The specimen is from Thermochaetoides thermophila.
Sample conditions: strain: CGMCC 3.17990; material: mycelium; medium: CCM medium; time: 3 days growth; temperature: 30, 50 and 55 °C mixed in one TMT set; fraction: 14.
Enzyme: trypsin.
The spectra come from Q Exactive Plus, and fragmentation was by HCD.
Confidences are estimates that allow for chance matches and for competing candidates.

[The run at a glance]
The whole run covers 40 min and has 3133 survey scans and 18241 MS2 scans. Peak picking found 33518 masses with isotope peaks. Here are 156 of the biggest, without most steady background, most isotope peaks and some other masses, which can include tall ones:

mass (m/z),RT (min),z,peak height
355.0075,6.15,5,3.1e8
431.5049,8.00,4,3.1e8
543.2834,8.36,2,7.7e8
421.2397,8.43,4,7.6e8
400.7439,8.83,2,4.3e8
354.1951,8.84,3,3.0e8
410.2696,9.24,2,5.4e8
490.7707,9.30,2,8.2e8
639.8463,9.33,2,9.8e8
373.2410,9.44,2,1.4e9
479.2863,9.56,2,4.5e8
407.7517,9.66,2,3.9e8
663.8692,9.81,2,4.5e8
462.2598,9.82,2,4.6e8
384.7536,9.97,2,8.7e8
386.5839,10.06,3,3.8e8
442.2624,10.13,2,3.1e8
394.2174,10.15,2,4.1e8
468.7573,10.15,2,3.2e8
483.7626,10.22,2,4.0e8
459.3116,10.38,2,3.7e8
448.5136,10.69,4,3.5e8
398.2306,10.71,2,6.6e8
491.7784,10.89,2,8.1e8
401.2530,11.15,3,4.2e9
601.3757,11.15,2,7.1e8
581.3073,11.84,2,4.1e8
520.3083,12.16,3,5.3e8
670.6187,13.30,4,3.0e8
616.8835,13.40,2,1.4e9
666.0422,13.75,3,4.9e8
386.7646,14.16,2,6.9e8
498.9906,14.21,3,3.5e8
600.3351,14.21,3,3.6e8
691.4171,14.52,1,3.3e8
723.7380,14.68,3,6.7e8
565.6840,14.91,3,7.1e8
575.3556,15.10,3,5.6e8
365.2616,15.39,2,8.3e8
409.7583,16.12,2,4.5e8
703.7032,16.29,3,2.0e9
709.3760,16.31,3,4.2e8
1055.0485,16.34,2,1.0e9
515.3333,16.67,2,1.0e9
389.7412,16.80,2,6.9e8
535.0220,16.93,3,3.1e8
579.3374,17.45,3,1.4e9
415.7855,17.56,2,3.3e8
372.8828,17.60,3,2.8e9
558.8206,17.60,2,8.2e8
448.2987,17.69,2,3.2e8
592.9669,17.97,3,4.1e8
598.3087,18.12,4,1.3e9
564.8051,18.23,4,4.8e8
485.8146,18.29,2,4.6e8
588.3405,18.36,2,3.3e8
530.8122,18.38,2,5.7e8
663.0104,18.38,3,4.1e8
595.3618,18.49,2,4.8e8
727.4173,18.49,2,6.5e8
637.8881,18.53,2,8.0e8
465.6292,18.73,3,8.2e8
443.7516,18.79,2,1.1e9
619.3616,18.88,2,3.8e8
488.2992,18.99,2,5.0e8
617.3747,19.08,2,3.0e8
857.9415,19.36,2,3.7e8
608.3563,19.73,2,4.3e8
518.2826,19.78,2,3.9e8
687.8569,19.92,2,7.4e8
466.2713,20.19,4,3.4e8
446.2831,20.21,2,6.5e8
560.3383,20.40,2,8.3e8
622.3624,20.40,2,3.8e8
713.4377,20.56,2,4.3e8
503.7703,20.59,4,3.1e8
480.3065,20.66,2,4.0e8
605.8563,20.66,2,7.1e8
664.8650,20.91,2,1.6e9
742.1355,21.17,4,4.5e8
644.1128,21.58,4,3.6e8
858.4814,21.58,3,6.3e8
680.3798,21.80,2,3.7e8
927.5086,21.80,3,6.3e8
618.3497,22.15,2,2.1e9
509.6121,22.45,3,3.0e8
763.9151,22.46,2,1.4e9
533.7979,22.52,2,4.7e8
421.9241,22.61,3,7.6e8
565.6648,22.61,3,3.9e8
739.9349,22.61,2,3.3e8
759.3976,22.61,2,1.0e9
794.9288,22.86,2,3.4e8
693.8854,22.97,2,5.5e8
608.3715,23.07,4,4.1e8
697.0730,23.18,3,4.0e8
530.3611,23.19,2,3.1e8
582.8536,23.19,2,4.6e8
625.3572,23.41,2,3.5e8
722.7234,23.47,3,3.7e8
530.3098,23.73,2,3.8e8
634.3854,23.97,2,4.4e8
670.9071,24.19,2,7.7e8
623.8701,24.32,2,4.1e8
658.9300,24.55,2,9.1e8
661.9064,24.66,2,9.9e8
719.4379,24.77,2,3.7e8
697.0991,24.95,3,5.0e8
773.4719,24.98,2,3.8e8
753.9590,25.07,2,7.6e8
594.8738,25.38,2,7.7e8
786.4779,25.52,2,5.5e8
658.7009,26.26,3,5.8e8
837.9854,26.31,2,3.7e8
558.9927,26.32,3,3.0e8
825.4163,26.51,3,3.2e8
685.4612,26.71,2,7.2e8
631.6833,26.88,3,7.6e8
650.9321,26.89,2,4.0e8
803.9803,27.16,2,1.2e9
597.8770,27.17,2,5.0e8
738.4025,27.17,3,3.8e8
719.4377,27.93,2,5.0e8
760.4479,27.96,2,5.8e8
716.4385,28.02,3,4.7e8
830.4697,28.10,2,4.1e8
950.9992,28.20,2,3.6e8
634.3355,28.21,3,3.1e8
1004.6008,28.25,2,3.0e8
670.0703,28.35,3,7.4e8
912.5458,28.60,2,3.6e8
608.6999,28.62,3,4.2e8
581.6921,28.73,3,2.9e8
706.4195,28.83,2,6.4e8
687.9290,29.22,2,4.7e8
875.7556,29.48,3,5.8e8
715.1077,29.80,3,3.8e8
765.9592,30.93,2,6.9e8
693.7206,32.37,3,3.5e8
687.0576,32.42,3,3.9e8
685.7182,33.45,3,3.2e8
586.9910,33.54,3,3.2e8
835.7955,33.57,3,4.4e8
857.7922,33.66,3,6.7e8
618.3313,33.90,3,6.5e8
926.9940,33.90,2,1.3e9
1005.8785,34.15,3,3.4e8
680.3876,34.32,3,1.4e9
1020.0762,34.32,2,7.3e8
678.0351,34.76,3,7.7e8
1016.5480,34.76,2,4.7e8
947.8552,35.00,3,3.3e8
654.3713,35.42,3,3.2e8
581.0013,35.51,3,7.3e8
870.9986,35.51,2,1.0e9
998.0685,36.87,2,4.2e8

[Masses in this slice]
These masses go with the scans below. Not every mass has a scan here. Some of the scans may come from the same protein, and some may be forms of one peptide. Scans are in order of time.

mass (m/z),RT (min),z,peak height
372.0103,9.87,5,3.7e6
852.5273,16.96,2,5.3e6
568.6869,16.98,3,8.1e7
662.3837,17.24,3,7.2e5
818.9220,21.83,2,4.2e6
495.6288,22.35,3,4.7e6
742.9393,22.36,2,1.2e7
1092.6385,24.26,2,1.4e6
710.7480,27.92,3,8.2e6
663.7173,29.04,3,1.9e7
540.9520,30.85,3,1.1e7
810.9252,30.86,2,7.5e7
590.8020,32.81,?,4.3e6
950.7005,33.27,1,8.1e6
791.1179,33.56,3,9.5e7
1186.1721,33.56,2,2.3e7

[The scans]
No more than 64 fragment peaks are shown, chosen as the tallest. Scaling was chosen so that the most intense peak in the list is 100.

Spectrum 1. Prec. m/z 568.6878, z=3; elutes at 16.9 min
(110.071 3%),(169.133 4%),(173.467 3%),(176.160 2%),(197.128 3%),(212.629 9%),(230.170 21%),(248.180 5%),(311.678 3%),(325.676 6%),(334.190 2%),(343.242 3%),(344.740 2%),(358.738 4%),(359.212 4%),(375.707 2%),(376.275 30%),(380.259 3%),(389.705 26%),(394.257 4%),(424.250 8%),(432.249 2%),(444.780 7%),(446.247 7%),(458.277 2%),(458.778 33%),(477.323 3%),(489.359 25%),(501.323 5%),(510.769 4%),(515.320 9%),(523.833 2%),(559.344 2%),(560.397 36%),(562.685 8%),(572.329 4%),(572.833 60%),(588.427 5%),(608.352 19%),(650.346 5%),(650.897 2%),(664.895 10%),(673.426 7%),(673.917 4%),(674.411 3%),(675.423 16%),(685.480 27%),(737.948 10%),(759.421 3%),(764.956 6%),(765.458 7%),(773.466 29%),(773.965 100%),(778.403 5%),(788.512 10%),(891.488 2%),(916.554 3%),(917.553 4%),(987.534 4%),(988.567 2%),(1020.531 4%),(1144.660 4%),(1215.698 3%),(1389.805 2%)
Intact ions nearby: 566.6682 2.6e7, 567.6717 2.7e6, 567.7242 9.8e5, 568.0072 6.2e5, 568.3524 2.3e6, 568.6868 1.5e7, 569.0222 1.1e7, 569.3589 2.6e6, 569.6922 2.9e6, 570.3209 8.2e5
Assigned peaks:
mz,ion
376.28,y1
489.36,y2
560.40,y3
675.42,y4
788.51,y5
917.55,y6
673.43,y8(2+)
359.21,b1
358.74,b2(2+)
394.26,b3(2+)
916.55,b4
458.78,b4(2+)
515.32,b5(2+)
1144.66,b6
572.83,b6(2+)
1215.70,b7
608.35,b7(2+)
664.90,b8(2+)
562.69,precursor-18(3+)
230.17,intact tag
Matches:
* [TMT6plex]-EK[TMT6plex]AEIDAIK[TMT6plex] - near certain, 99%
Protein: Putative heat shock protein (CTHT_0058070, G0SCQ6, Chaetomium thermophilum)

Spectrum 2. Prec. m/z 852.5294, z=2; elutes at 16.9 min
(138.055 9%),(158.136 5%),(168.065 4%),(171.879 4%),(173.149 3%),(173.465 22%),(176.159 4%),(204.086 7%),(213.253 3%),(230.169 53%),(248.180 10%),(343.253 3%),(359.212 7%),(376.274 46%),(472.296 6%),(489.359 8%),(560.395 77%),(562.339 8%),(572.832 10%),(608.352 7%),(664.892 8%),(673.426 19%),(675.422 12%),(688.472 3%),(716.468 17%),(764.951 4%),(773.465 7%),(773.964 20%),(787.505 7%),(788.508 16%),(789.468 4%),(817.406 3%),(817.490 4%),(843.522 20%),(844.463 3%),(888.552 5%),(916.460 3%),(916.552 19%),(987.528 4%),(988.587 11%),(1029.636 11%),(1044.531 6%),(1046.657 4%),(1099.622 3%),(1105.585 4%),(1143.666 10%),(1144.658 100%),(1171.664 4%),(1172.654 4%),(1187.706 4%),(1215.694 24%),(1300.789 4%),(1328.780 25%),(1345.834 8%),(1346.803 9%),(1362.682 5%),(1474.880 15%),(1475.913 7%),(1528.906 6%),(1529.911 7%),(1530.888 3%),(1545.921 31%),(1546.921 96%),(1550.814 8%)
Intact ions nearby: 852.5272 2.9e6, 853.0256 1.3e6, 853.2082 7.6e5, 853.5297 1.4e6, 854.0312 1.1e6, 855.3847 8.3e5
The same neutral mass as scan 1, at another charge and at about the same time. Shared peaks include scan 1's b7(2+), b8(2+), y1, y2, y3, y4, y5 and y8(2+).
Assigned peaks:
mz,ion
376.27,y1
489.36,y2
560.40,y3
675.42,y4
788.51,y5
988.59,y7
1345.83,y8
673.43,y8(2+)
359.21,b1
716.47,b2
787.51,b3
916.55,b4
1029.64,b5
1144.66,b6
572.83,b6(2+)
1215.69,b7
608.35,b7(2+)
1328.78,b8
664.89,b8(2+)
688.47,a2
888.55,a4
1187.71,a7
1300.79,a8
843.52,precursor-18(2+)
230.17,intact tag
Matches:
* [TMT6plex]-EK[TMT6plex]AEIDAIK[TMT6plex] - near certain, 99%
Protein: Putative heat shock protein (CTHT_0058070, G0SCQ6, Chaetomium thermophilum)
Probably co-isolated: [TMT6plex]-LEQGC[Carbamidomethyl]VQVGEK[TMT6plex] (2+, m/z 852.97): b2 472.30, y3 562.34, y5 789.47, b5 817.41, b7 1044.53, y8 1105.59, y10 1362.68

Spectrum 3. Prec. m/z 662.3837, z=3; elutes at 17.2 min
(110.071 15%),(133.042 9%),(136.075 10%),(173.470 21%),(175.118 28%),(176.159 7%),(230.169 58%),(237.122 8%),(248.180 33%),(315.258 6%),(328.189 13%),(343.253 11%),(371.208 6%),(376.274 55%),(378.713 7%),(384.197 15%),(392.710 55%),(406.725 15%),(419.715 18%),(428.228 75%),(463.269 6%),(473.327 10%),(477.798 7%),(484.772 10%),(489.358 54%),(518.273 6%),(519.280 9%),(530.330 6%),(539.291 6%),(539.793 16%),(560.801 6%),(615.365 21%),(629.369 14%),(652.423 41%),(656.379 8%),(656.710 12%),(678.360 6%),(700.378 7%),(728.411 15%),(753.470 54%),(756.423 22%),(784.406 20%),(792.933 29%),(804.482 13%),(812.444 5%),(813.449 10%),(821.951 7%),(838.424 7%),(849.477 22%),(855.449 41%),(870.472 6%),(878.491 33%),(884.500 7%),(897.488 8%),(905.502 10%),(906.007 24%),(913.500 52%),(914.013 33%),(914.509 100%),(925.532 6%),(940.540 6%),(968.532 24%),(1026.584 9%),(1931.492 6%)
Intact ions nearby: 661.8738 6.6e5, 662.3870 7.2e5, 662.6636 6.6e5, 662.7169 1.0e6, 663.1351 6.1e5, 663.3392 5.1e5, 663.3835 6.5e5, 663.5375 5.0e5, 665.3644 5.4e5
Assigned peaks: no ion series assigned
Matches: none found

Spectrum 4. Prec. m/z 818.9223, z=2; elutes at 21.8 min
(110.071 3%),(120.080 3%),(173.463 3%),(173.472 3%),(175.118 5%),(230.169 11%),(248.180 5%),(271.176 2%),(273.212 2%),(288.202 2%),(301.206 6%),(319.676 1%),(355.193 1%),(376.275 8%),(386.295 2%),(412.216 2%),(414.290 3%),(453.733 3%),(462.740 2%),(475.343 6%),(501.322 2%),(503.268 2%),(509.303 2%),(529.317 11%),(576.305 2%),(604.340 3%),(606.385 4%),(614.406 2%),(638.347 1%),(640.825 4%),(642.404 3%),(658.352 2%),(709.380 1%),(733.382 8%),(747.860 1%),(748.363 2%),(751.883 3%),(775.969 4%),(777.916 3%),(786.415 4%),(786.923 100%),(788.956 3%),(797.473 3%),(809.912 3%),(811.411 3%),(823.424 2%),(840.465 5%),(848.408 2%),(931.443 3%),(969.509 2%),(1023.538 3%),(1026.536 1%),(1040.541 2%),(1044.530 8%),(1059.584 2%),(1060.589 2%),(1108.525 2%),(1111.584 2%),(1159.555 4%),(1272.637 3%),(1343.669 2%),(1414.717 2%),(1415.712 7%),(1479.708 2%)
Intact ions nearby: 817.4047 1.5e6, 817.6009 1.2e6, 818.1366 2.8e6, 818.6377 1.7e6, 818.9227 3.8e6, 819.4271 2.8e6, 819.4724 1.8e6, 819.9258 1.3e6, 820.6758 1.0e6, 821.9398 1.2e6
Assigned peaks:
mz,ion
175.12,y1
288.20,y2
604.34,y6
733.38,y7
848.41,y8
1108.53,y10
301.21,b1
414.29,b2
529.32,b3
642.40,b4
271.18,y2-17
931.44,y9-64
1044.53,y10-64
1159.56,y11-64
1272.64,y12-64
840.47,b6-64
969.51,b7-64
1040.54,b8-64
1111.58,b9-64
273.21,a1
386.30,a2
501.32,a3
614.41,a4
786.92,precursor-64(2+)
809.91,precursor-18(2+)
230.17,intact tag
Matches:
* [TMT6plex]-AIDLM[Oxidation]DEAASSLR - near certain, 99%
Protein: Putative heat shock protein (CTHT_0058070, G0SCQ6, Chaetomium thermophilum)

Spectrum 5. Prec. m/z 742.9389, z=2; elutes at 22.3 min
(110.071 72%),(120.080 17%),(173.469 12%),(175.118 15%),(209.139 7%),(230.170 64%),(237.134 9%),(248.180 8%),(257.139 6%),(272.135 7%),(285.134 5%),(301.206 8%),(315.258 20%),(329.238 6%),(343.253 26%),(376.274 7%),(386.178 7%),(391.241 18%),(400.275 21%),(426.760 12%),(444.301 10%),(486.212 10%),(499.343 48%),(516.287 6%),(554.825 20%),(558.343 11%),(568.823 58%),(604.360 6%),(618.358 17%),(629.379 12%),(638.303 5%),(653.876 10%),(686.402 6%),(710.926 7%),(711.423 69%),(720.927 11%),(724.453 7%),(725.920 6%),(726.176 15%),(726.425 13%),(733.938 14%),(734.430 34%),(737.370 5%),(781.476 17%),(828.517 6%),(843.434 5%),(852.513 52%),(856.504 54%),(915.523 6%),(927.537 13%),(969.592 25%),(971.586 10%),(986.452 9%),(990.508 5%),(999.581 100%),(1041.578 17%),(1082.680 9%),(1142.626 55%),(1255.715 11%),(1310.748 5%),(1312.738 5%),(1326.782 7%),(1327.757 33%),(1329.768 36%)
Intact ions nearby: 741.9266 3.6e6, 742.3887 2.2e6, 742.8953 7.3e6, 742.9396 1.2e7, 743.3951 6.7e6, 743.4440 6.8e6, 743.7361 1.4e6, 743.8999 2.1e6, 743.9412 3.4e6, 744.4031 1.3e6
Assigned peaks:
mz,ion
175.12,y1
516.29,y4
927.54,y9
1041.58,y10
1142.63,y11
343.25,b1
444.30,b2
558.34,b3
629.38,b4
686.40,b5
856.50,b7
969.59,b8
1082.68,b9
272.14,y2-17
386.18,y3-17
315.26,a1
828.52,a7
733.94,precursor-18(2+)
734.43,precursor-17(2+)
230.17,intact tag
Matches:
* [TMT6plex]-ITNAGGLILNNR - near certain, 99%
Protein: Phosphatase 2C-like protein (CTHT_0026620, G0S6L3, Chaetomium thermophilum)

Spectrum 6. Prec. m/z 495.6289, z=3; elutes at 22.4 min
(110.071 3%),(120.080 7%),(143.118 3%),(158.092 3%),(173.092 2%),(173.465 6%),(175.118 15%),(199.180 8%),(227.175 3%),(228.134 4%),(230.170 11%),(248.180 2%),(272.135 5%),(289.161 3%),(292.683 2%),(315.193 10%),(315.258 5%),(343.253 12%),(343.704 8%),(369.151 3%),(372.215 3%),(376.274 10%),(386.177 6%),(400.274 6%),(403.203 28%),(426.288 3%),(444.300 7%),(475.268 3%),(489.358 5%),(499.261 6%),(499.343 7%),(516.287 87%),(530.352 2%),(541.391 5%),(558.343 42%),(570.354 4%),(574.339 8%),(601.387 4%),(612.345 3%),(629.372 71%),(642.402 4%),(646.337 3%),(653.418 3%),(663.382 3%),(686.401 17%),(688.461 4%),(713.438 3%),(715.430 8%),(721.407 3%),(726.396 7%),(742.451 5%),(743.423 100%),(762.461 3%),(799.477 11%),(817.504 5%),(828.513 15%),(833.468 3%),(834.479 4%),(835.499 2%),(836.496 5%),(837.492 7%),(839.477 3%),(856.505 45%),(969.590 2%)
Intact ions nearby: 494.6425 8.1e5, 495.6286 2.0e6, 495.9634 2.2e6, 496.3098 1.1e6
The same neutral mass as scan 5, in a different charge state and at about the same time. Recurring here: that scan's b1, b2, b3, b5, b7, b8, y1 and y4.
Assigned peaks:
mz,ion
175.12,y1
289.16,y2
403.20,y3
516.29,y4
742.45,y6
799.48,y7
343.25,b1
444.30,b2
558.34,b3
686.40,b5
743.42,b6
856.51,b7
969.59,b8
158.09,y1-17
272.14,y2-17
386.18,y3-17
499.26,y4-17
426.29,b2-18
726.40,b6-17
839.48,b7-17
315.26,a1
530.35,a3
715.43,a6
828.51,a7
199.18,int(LI-28)
227.18,int(LI)
228.13,int(LN)
230.17,intact tag
Matches:
* [TMT6plex]-ITNAGGLILNNR - near certain, 99%
Protein: Phosphatase 2C-like protein (CTHT_0026620, G0S6L3, Chaetomium thermophilum)

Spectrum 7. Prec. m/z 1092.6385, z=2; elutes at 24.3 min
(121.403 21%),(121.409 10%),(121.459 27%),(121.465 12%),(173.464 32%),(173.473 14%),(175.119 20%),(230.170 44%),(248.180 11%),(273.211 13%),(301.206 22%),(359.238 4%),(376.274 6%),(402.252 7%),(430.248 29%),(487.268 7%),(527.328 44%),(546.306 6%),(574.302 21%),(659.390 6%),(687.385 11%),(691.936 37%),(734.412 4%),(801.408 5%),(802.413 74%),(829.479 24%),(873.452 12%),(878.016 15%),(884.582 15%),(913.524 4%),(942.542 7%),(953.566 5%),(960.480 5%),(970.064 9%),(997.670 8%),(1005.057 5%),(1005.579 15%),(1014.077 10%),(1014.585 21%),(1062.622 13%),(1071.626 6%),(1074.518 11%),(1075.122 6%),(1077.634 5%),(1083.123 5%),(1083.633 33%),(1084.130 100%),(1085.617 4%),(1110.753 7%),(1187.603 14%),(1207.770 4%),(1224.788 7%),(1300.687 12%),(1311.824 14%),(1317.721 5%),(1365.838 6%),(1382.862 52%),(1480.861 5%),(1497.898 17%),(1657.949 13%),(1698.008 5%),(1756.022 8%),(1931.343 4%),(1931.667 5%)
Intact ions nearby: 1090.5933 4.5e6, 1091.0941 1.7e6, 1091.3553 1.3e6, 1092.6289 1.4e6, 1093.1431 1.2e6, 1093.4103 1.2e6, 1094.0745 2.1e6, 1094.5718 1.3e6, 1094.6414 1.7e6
Assigned peaks:
mz,ion
175.12,y1
359.24,y3
527.33,y5
884.58,y6
997.67,y7
1110.75,y8
1224.79,y9
1311.82,y10
1382.86,y11
691.94,y11(2+)
1497.90,y12
1698.01,y14
942.54,y16(2+)
301.21,b1
430.25,b2
487.27,b3
574.30,b4
687.39,b5
802.41,b6
873.45,b7
960.48,b8
1074.52,b9
1187.60,b10
1300.69,b11
1657.95,b12
829.48,b12(2+)
913.52,b14(2+)
970.06,b15(2+)
1005.58,b16(2+)
1207.77,y9-17
1365.84,y11-17
1480.86,y12-17
273.21,a1
402.25,a2
546.31,a4
659.39,a5
1083.63,precursor-18(2+)
1084.13,precursor-17(2+)
230.17,intact tag
Matches:
* [TMT6plex]-AEGSIDASNLLK[TMT6plex]PALAR - near certain, 99%
Protein: Putative heat shock protein (CTHT_0058070, G0SCQ6, Chaetomium thermophilum)

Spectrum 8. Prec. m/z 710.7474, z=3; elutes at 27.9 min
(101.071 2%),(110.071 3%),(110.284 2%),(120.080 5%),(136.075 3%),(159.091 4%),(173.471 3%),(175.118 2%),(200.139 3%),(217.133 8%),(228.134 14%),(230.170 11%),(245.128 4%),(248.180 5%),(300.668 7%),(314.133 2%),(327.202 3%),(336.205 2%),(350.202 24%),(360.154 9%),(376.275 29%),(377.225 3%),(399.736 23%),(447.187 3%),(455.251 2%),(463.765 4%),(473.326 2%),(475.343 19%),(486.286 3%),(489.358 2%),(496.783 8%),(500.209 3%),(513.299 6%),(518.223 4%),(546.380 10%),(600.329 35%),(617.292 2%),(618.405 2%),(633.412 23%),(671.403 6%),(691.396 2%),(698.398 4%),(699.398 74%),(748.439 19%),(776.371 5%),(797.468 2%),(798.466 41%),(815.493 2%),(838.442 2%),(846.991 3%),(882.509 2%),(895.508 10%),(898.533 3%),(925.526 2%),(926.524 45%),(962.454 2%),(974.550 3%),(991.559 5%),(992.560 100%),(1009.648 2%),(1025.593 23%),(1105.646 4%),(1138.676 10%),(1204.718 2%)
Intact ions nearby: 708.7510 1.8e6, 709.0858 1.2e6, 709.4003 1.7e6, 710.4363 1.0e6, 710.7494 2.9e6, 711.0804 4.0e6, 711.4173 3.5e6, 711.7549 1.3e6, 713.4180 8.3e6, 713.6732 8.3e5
Assigned peaks:
mz,ion
376.28,y1
475.34,y2
546.38,y3
633.41,y4
748.44,y5
895.51,y6
992.56,y7
496.78,y7(2+)
1105.65,y8
1204.72,y9
486.29,b3
600.33,b4
699.40,b5
798.47,b6
926.52,b7
1025.59,b8
1138.68,b9
974.55,y7-18
671.40,a5
898.53,a7
200.14,int(VQ-28)
217.13,int(PF-28)
228.13,int(VQ)
245.13,int(PF)
327.20,int(VVQ)
360.15,int(PFD)
447.19,int(PFDS)
518.22,int(PFDSA)
617.29,int(PFDSAV)
101.07,Imm-Q
120.08,Imm-F
230.17,intact tag
Matches:
* [TMT6plex]-ANANVVQVIPFDSAVK[TMT6plex] - near certain, 99%
Protein: Calcium-transporting ATPase (CTHT_0049840, G0SBD2, Chaetomium thermophilum)

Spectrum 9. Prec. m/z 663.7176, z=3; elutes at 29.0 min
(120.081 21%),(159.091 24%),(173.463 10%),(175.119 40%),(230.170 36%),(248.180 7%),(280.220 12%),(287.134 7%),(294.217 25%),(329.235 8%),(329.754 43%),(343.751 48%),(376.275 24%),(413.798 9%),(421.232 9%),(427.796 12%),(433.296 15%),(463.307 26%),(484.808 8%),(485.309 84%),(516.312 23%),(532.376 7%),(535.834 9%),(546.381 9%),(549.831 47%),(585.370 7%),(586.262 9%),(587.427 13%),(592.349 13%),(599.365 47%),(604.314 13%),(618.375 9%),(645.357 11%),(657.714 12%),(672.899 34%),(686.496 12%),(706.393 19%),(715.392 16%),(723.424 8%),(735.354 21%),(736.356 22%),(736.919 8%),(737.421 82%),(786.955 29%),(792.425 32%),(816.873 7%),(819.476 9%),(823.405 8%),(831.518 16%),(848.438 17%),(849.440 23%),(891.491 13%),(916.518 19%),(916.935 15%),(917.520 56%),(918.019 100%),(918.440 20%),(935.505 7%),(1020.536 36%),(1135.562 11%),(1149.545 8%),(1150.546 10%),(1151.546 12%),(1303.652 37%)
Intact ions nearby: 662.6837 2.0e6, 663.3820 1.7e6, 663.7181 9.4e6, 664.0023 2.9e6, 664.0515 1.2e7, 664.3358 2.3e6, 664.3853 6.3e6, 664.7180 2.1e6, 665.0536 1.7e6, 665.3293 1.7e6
Assigned peaks:
mz,ion
175.12,y1
516.31,y4
645.36,y5
792.43,y6
891.49,y7
1020.54,y8
1135.56,y9
1303.65,y11
587.43,b1
294.22,b1(2+)
686.50,b2
343.75,b2(2+)
427.80,b4(2+)
485.31,b5(2+)
549.83,b6(2+)
599.37,b7(2+)
672.90,b8(2+)
737.42,b9(2+)
786.96,b10(2+)
287.13,y2-17
657.71,precursor-18(3+)
120.08,Imm-F
230.17,intact tag
Matches:
* [TMT6plex]-K[TMT6plex]VPADEVFEVLER - near certain, 99%
Protein: Calcium-transporting ATPase (CTHT_0049840, G0SBD2, Chaetomium thermophilum)

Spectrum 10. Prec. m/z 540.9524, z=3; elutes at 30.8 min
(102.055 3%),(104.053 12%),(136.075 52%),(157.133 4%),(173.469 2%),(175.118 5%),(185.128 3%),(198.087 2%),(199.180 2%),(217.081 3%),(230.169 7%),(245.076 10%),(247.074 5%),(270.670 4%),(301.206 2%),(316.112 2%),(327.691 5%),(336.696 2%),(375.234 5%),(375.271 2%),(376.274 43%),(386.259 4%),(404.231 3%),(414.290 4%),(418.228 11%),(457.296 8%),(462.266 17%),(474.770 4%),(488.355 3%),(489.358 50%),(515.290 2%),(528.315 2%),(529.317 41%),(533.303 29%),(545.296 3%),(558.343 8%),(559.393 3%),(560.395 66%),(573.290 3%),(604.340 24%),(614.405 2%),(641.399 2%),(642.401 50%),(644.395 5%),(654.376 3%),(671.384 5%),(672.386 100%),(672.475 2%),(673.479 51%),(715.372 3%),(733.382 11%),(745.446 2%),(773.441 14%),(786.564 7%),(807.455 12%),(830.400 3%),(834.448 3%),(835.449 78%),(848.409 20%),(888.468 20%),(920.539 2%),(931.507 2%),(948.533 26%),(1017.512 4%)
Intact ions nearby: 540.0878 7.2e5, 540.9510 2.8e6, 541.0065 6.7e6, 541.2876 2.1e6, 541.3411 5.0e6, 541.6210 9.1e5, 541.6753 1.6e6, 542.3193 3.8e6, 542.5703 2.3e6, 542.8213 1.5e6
Compared with scan 4, the neutral mass is about 15.99 Da lighter. The peaks in common include scan 4's b1, b2, b3, b4, y1, y6, y7 and y8.
Assigned peaks:
mz,ion
175.12,y1
375.23,y3
462.27,y4
533.30,y5
604.34,y6
733.38,y7
848.41,y8
301.21,b1
414.29,b2
529.32,b3
642.40,b4
773.44,b5
888.47,b6
1017.51,b7
515.29,y5-18
715.37,y7-18
830.40,y8-18
614.41,a4
745.45,a5
316.11,int(DEA)
102.06,Imm-E
104.05,Imm-M
230.17,intact tag
Matches:
* [TMT6plex]-AIDLMDEAASSLR - near certain, 99%
Protein: Putative heat shock protein (CTHT_0058070, G0SCQ6, Chaetomium thermophilum)
Probably co-isolated: [TMT6plex]-GVATNYLLALK[TMT6plex] (3+, m/z 541.01): y1 376.27, b2 386.26, b3 457.30, y2 489.36, b4 558.34, y3 560.40, b5 672.39, y4 673.48, y5 786.56, b6 835.45, b7 948.53

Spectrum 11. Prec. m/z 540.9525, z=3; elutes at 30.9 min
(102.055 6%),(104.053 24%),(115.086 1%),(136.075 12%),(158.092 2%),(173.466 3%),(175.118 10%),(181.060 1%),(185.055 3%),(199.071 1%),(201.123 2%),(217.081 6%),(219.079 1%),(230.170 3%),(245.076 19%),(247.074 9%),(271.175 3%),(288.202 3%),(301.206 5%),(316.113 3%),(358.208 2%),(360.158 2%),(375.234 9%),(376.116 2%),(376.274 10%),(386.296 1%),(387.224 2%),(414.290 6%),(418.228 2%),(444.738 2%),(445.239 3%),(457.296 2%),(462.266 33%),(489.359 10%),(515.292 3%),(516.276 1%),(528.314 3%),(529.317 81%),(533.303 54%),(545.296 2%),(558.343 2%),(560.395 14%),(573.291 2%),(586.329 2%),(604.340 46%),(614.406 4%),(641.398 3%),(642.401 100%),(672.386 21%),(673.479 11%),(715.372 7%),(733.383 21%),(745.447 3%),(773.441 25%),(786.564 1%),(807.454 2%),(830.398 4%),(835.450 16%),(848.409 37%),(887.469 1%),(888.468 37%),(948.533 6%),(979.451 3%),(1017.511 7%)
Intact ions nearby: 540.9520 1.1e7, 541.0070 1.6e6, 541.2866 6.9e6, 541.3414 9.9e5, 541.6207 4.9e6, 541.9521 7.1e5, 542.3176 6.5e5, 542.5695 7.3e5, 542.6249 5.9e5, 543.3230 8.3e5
The same precursor as scan 10 and at about the same time. Recurring here: that scan's b7, y1, y3, y4, y5, y6, y7 and y8.
Assigned peaks:
mz,ion
175.12,y1
288.20,y2
375.23,y3
462.27,y4
533.30,y5
604.34,y6
733.38,y7
848.41,y8
979.45,y9
301.21,b1
414.29,b2
529.32,b3
642.40,b4
773.44,b5
888.47,b6
1017.51,b7
158.09,y1-17
271.18,y2-17
358.21,y3-17
445.24,y4-17
515.29,y5-18
516.28,y5-17
586.33,y6-18
715.37,y7-18
830.40,y8-18
386.30,a2
614.41,a4
745.45,a5
201.12,int(SL)
217.08,int(DE-28)
219.08,int(MD-28)
245.08,int(DE)
247.07,int(MD)
316.11,int(DEA)
360.16,int(DLM)
376.12,int(MDE)
102.06,Imm-E
104.05,Imm-M
230.17,intact tag
Matches:
* [TMT6plex]-AIDLMDEAASSLR - near certain, 99%
Protein: Putative heat shock protein (CTHT_0058070, G0SCQ6, Chaetomium thermophilum)
Probably co-isolated: [TMT6plex]-GVATNYLLALK[TMT6plex] (3+, m/z 541.01): y1 376.27, b3 457.30, y2 489.36, b4 558.34, y3 560.40, b5 672.39, y4 673.48, y5 786.56, b6 835.45, b7 948.53

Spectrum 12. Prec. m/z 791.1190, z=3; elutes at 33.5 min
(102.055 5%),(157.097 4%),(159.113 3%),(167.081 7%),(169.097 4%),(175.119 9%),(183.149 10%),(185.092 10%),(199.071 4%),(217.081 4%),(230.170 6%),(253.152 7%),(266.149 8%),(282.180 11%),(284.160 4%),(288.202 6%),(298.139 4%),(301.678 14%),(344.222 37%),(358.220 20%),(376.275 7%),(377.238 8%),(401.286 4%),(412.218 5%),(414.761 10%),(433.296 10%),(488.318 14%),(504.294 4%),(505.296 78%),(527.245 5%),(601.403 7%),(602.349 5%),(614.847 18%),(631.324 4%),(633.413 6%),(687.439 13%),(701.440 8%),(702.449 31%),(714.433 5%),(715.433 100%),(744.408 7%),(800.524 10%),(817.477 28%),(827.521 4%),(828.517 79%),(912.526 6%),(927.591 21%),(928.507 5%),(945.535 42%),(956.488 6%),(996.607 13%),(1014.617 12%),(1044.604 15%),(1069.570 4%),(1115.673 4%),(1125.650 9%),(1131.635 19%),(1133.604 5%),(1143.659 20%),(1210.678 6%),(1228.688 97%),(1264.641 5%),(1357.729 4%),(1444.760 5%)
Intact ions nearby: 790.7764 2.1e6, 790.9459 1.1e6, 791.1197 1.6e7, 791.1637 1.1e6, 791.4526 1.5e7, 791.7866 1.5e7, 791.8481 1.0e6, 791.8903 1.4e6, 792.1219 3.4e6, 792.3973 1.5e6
Assigned peaks:
mz,ion
175.12,y1
288.20,y2
401.29,y3
488.32,y4
601.40,y5
702.45,y6
817.48,y7
945.54,y8
1044.60,y9
1131.64,y10
1228.69,y11
614.85,y11(2+)
1357.73,y12
1444.76,y13
377.24,b1
505.30,b2
602.35,b3
715.43,b4
828.52,b5
927.59,b6
1014.62,b7
1143.66,b8
928.51,y8-17
1210.68,y11-18
996.61,b7-18
1125.65,b8-18
687.44,a4
800.52,a5
157.10,int(PS-28)
167.08,int(PS-18)
185.09,int(PS)
199.07,int(SE-18)
217.08,int(SE)
266.15,int(PSV-18)
284.16,int(PSV)
412.22,int(PSVQ)
527.25,int(PSVQD)
102.06,Imm-E
230.17,intact tag
Matches:
* [TMT6plex]-FQPIIVSEPSVQDTISILR - near certain, 99%
Protein: Putative heat shock protein (CTHT_0058070, G0SCQ6, Chaetomium thermophilum)

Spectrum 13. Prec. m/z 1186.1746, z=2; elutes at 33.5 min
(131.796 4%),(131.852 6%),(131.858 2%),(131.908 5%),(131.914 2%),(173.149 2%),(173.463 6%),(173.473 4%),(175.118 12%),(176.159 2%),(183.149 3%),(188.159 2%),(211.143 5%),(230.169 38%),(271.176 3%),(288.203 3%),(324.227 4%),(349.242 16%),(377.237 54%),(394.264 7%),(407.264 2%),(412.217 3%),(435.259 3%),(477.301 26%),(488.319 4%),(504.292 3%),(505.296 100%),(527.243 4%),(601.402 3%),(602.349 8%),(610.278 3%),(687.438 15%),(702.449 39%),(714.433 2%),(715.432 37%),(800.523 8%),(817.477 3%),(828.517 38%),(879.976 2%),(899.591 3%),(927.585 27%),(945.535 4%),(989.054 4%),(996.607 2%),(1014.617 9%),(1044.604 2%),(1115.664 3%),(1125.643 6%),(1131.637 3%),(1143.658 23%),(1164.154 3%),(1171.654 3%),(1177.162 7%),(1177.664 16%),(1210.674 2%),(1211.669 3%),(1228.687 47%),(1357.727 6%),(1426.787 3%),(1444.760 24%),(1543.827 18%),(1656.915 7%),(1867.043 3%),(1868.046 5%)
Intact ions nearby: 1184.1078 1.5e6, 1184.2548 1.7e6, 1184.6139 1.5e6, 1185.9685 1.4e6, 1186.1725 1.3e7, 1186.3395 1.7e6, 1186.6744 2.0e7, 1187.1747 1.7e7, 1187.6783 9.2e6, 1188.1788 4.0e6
The same neutral mass as scan 12, at another charge and at about the same time. Shared peaks include that scan's y6, y7, y8, y9, y10, y11, y12 and y13.
Assigned peaks:
mz,ion
175.12,y1
288.20,y2
488.32,y4
601.40,y5
702.45,y6
817.48,y7
945.54,y8
1044.60,y9
1131.64,y10
1228.69,y11
1357.73,y12
1444.76,y13
1543.83,y14
1656.92,y15
1867.04,y17
377.24,b1
505.30,b2
602.35,b3
715.43,b4
828.52,b5
927.59,b6
1014.62,b7
1143.66,b8
271.18,y2-17
1210.67,y11-18
1211.67,y11-17
989.05,y18-18(2+)
996.61,b7-18
1125.64,b8-18
349.24,a1
477.30,a2
687.44,a4
800.52,a5
899.59,a6
1115.66,a8
1177.16,precursor-18(2+)
1177.66,precursor-17(2+)
183.15,int(PI-28)
211.14,int(PI)
324.23,int(PII)
412.22,int(PSVQ)
527.24,int(PSVQD)
230.17,intact tag
1868.05,y17 iso1
Matches:
* [TMT6plex]-FQPIIVSEPSVQDTISILR - near certain, 99%
Protein: Putative heat shock protein (CTHT_0058070, G0SCQ6, Chaetomium thermophilum)

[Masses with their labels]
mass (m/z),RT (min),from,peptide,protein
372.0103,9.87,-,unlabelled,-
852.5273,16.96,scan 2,[TMT6plex]-EK[TMT6plex]AEIDAIK[TMT6plex],Putative heat shock protein (G0SCQ6)
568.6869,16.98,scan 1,[TMT6plex]-EK[TMT6plex]AEIDAIK[TMT6plex],Putative heat shock protein (G0SCQ6)
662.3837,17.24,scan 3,unlabelled,-
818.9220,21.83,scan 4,[TMT6plex]-AIDLM[Oxidation]DEAASSLR,Putative heat shock protein (G0SCQ6)
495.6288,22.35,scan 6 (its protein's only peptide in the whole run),[TMT6plex]-ITNAGGLILNNR,Phosphatase 2C-like protein (G0S6L3) (rests on one peptide)
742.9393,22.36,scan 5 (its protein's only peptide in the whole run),[TMT6plex]-ITNAGGLILNNR,Phosphatase 2C-like protein (G0S6L3) (rests on one peptide)
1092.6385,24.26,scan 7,[TMT6plex]-AEGSIDASNLLK[TMT6plex]PALAR,Putative heat shock protein (G0SCQ6)
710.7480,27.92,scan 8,[TMT6plex]-ANANVVQVIPFDSAVK[TMT6plex],Calcium-transporting ATPase (G0SBD2)
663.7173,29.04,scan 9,[TMT6plex]-K[TMT6plex]VPADEVFEVLER,Calcium-transporting ATPase (G0SBD2)
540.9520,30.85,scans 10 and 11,[TMT6plex]-AIDLMDEAASSLR,Putative heat shock protein (G0SCQ6)
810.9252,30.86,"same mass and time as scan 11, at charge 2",[TMT6plex]-AIDLMDEAASSLR,Putative heat shock protein (G0SCQ6)
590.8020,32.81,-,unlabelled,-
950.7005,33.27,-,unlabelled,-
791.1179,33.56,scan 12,[TMT6plex]-FQPIIVSEPSVQDTISILR,Putative heat shock protein (G0SCQ6)
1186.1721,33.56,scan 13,[TMT6plex]-FQPIIVSEPSVQDTISILR,Putative heat shock protein (G0SCQ6)

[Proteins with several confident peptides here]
- Scans 1, 2, 4, 7, 10, 11, 12 and 13: 4 peptides of Putative heat shock protein (CTHT_0058070, G0SCQ6, Chaetomium thermophilum). These scans cover residues 211-227, 254-272, 311-323 and 386-394 of its 802 residues.
- Scans 8 and 9: 2 peptides of Calcium-transporting ATPase (CTHT_0049840, G0SBD2, Chaetomium thermophilum). These scans cover residues 319-331 and 610-625 of its 1222 residues.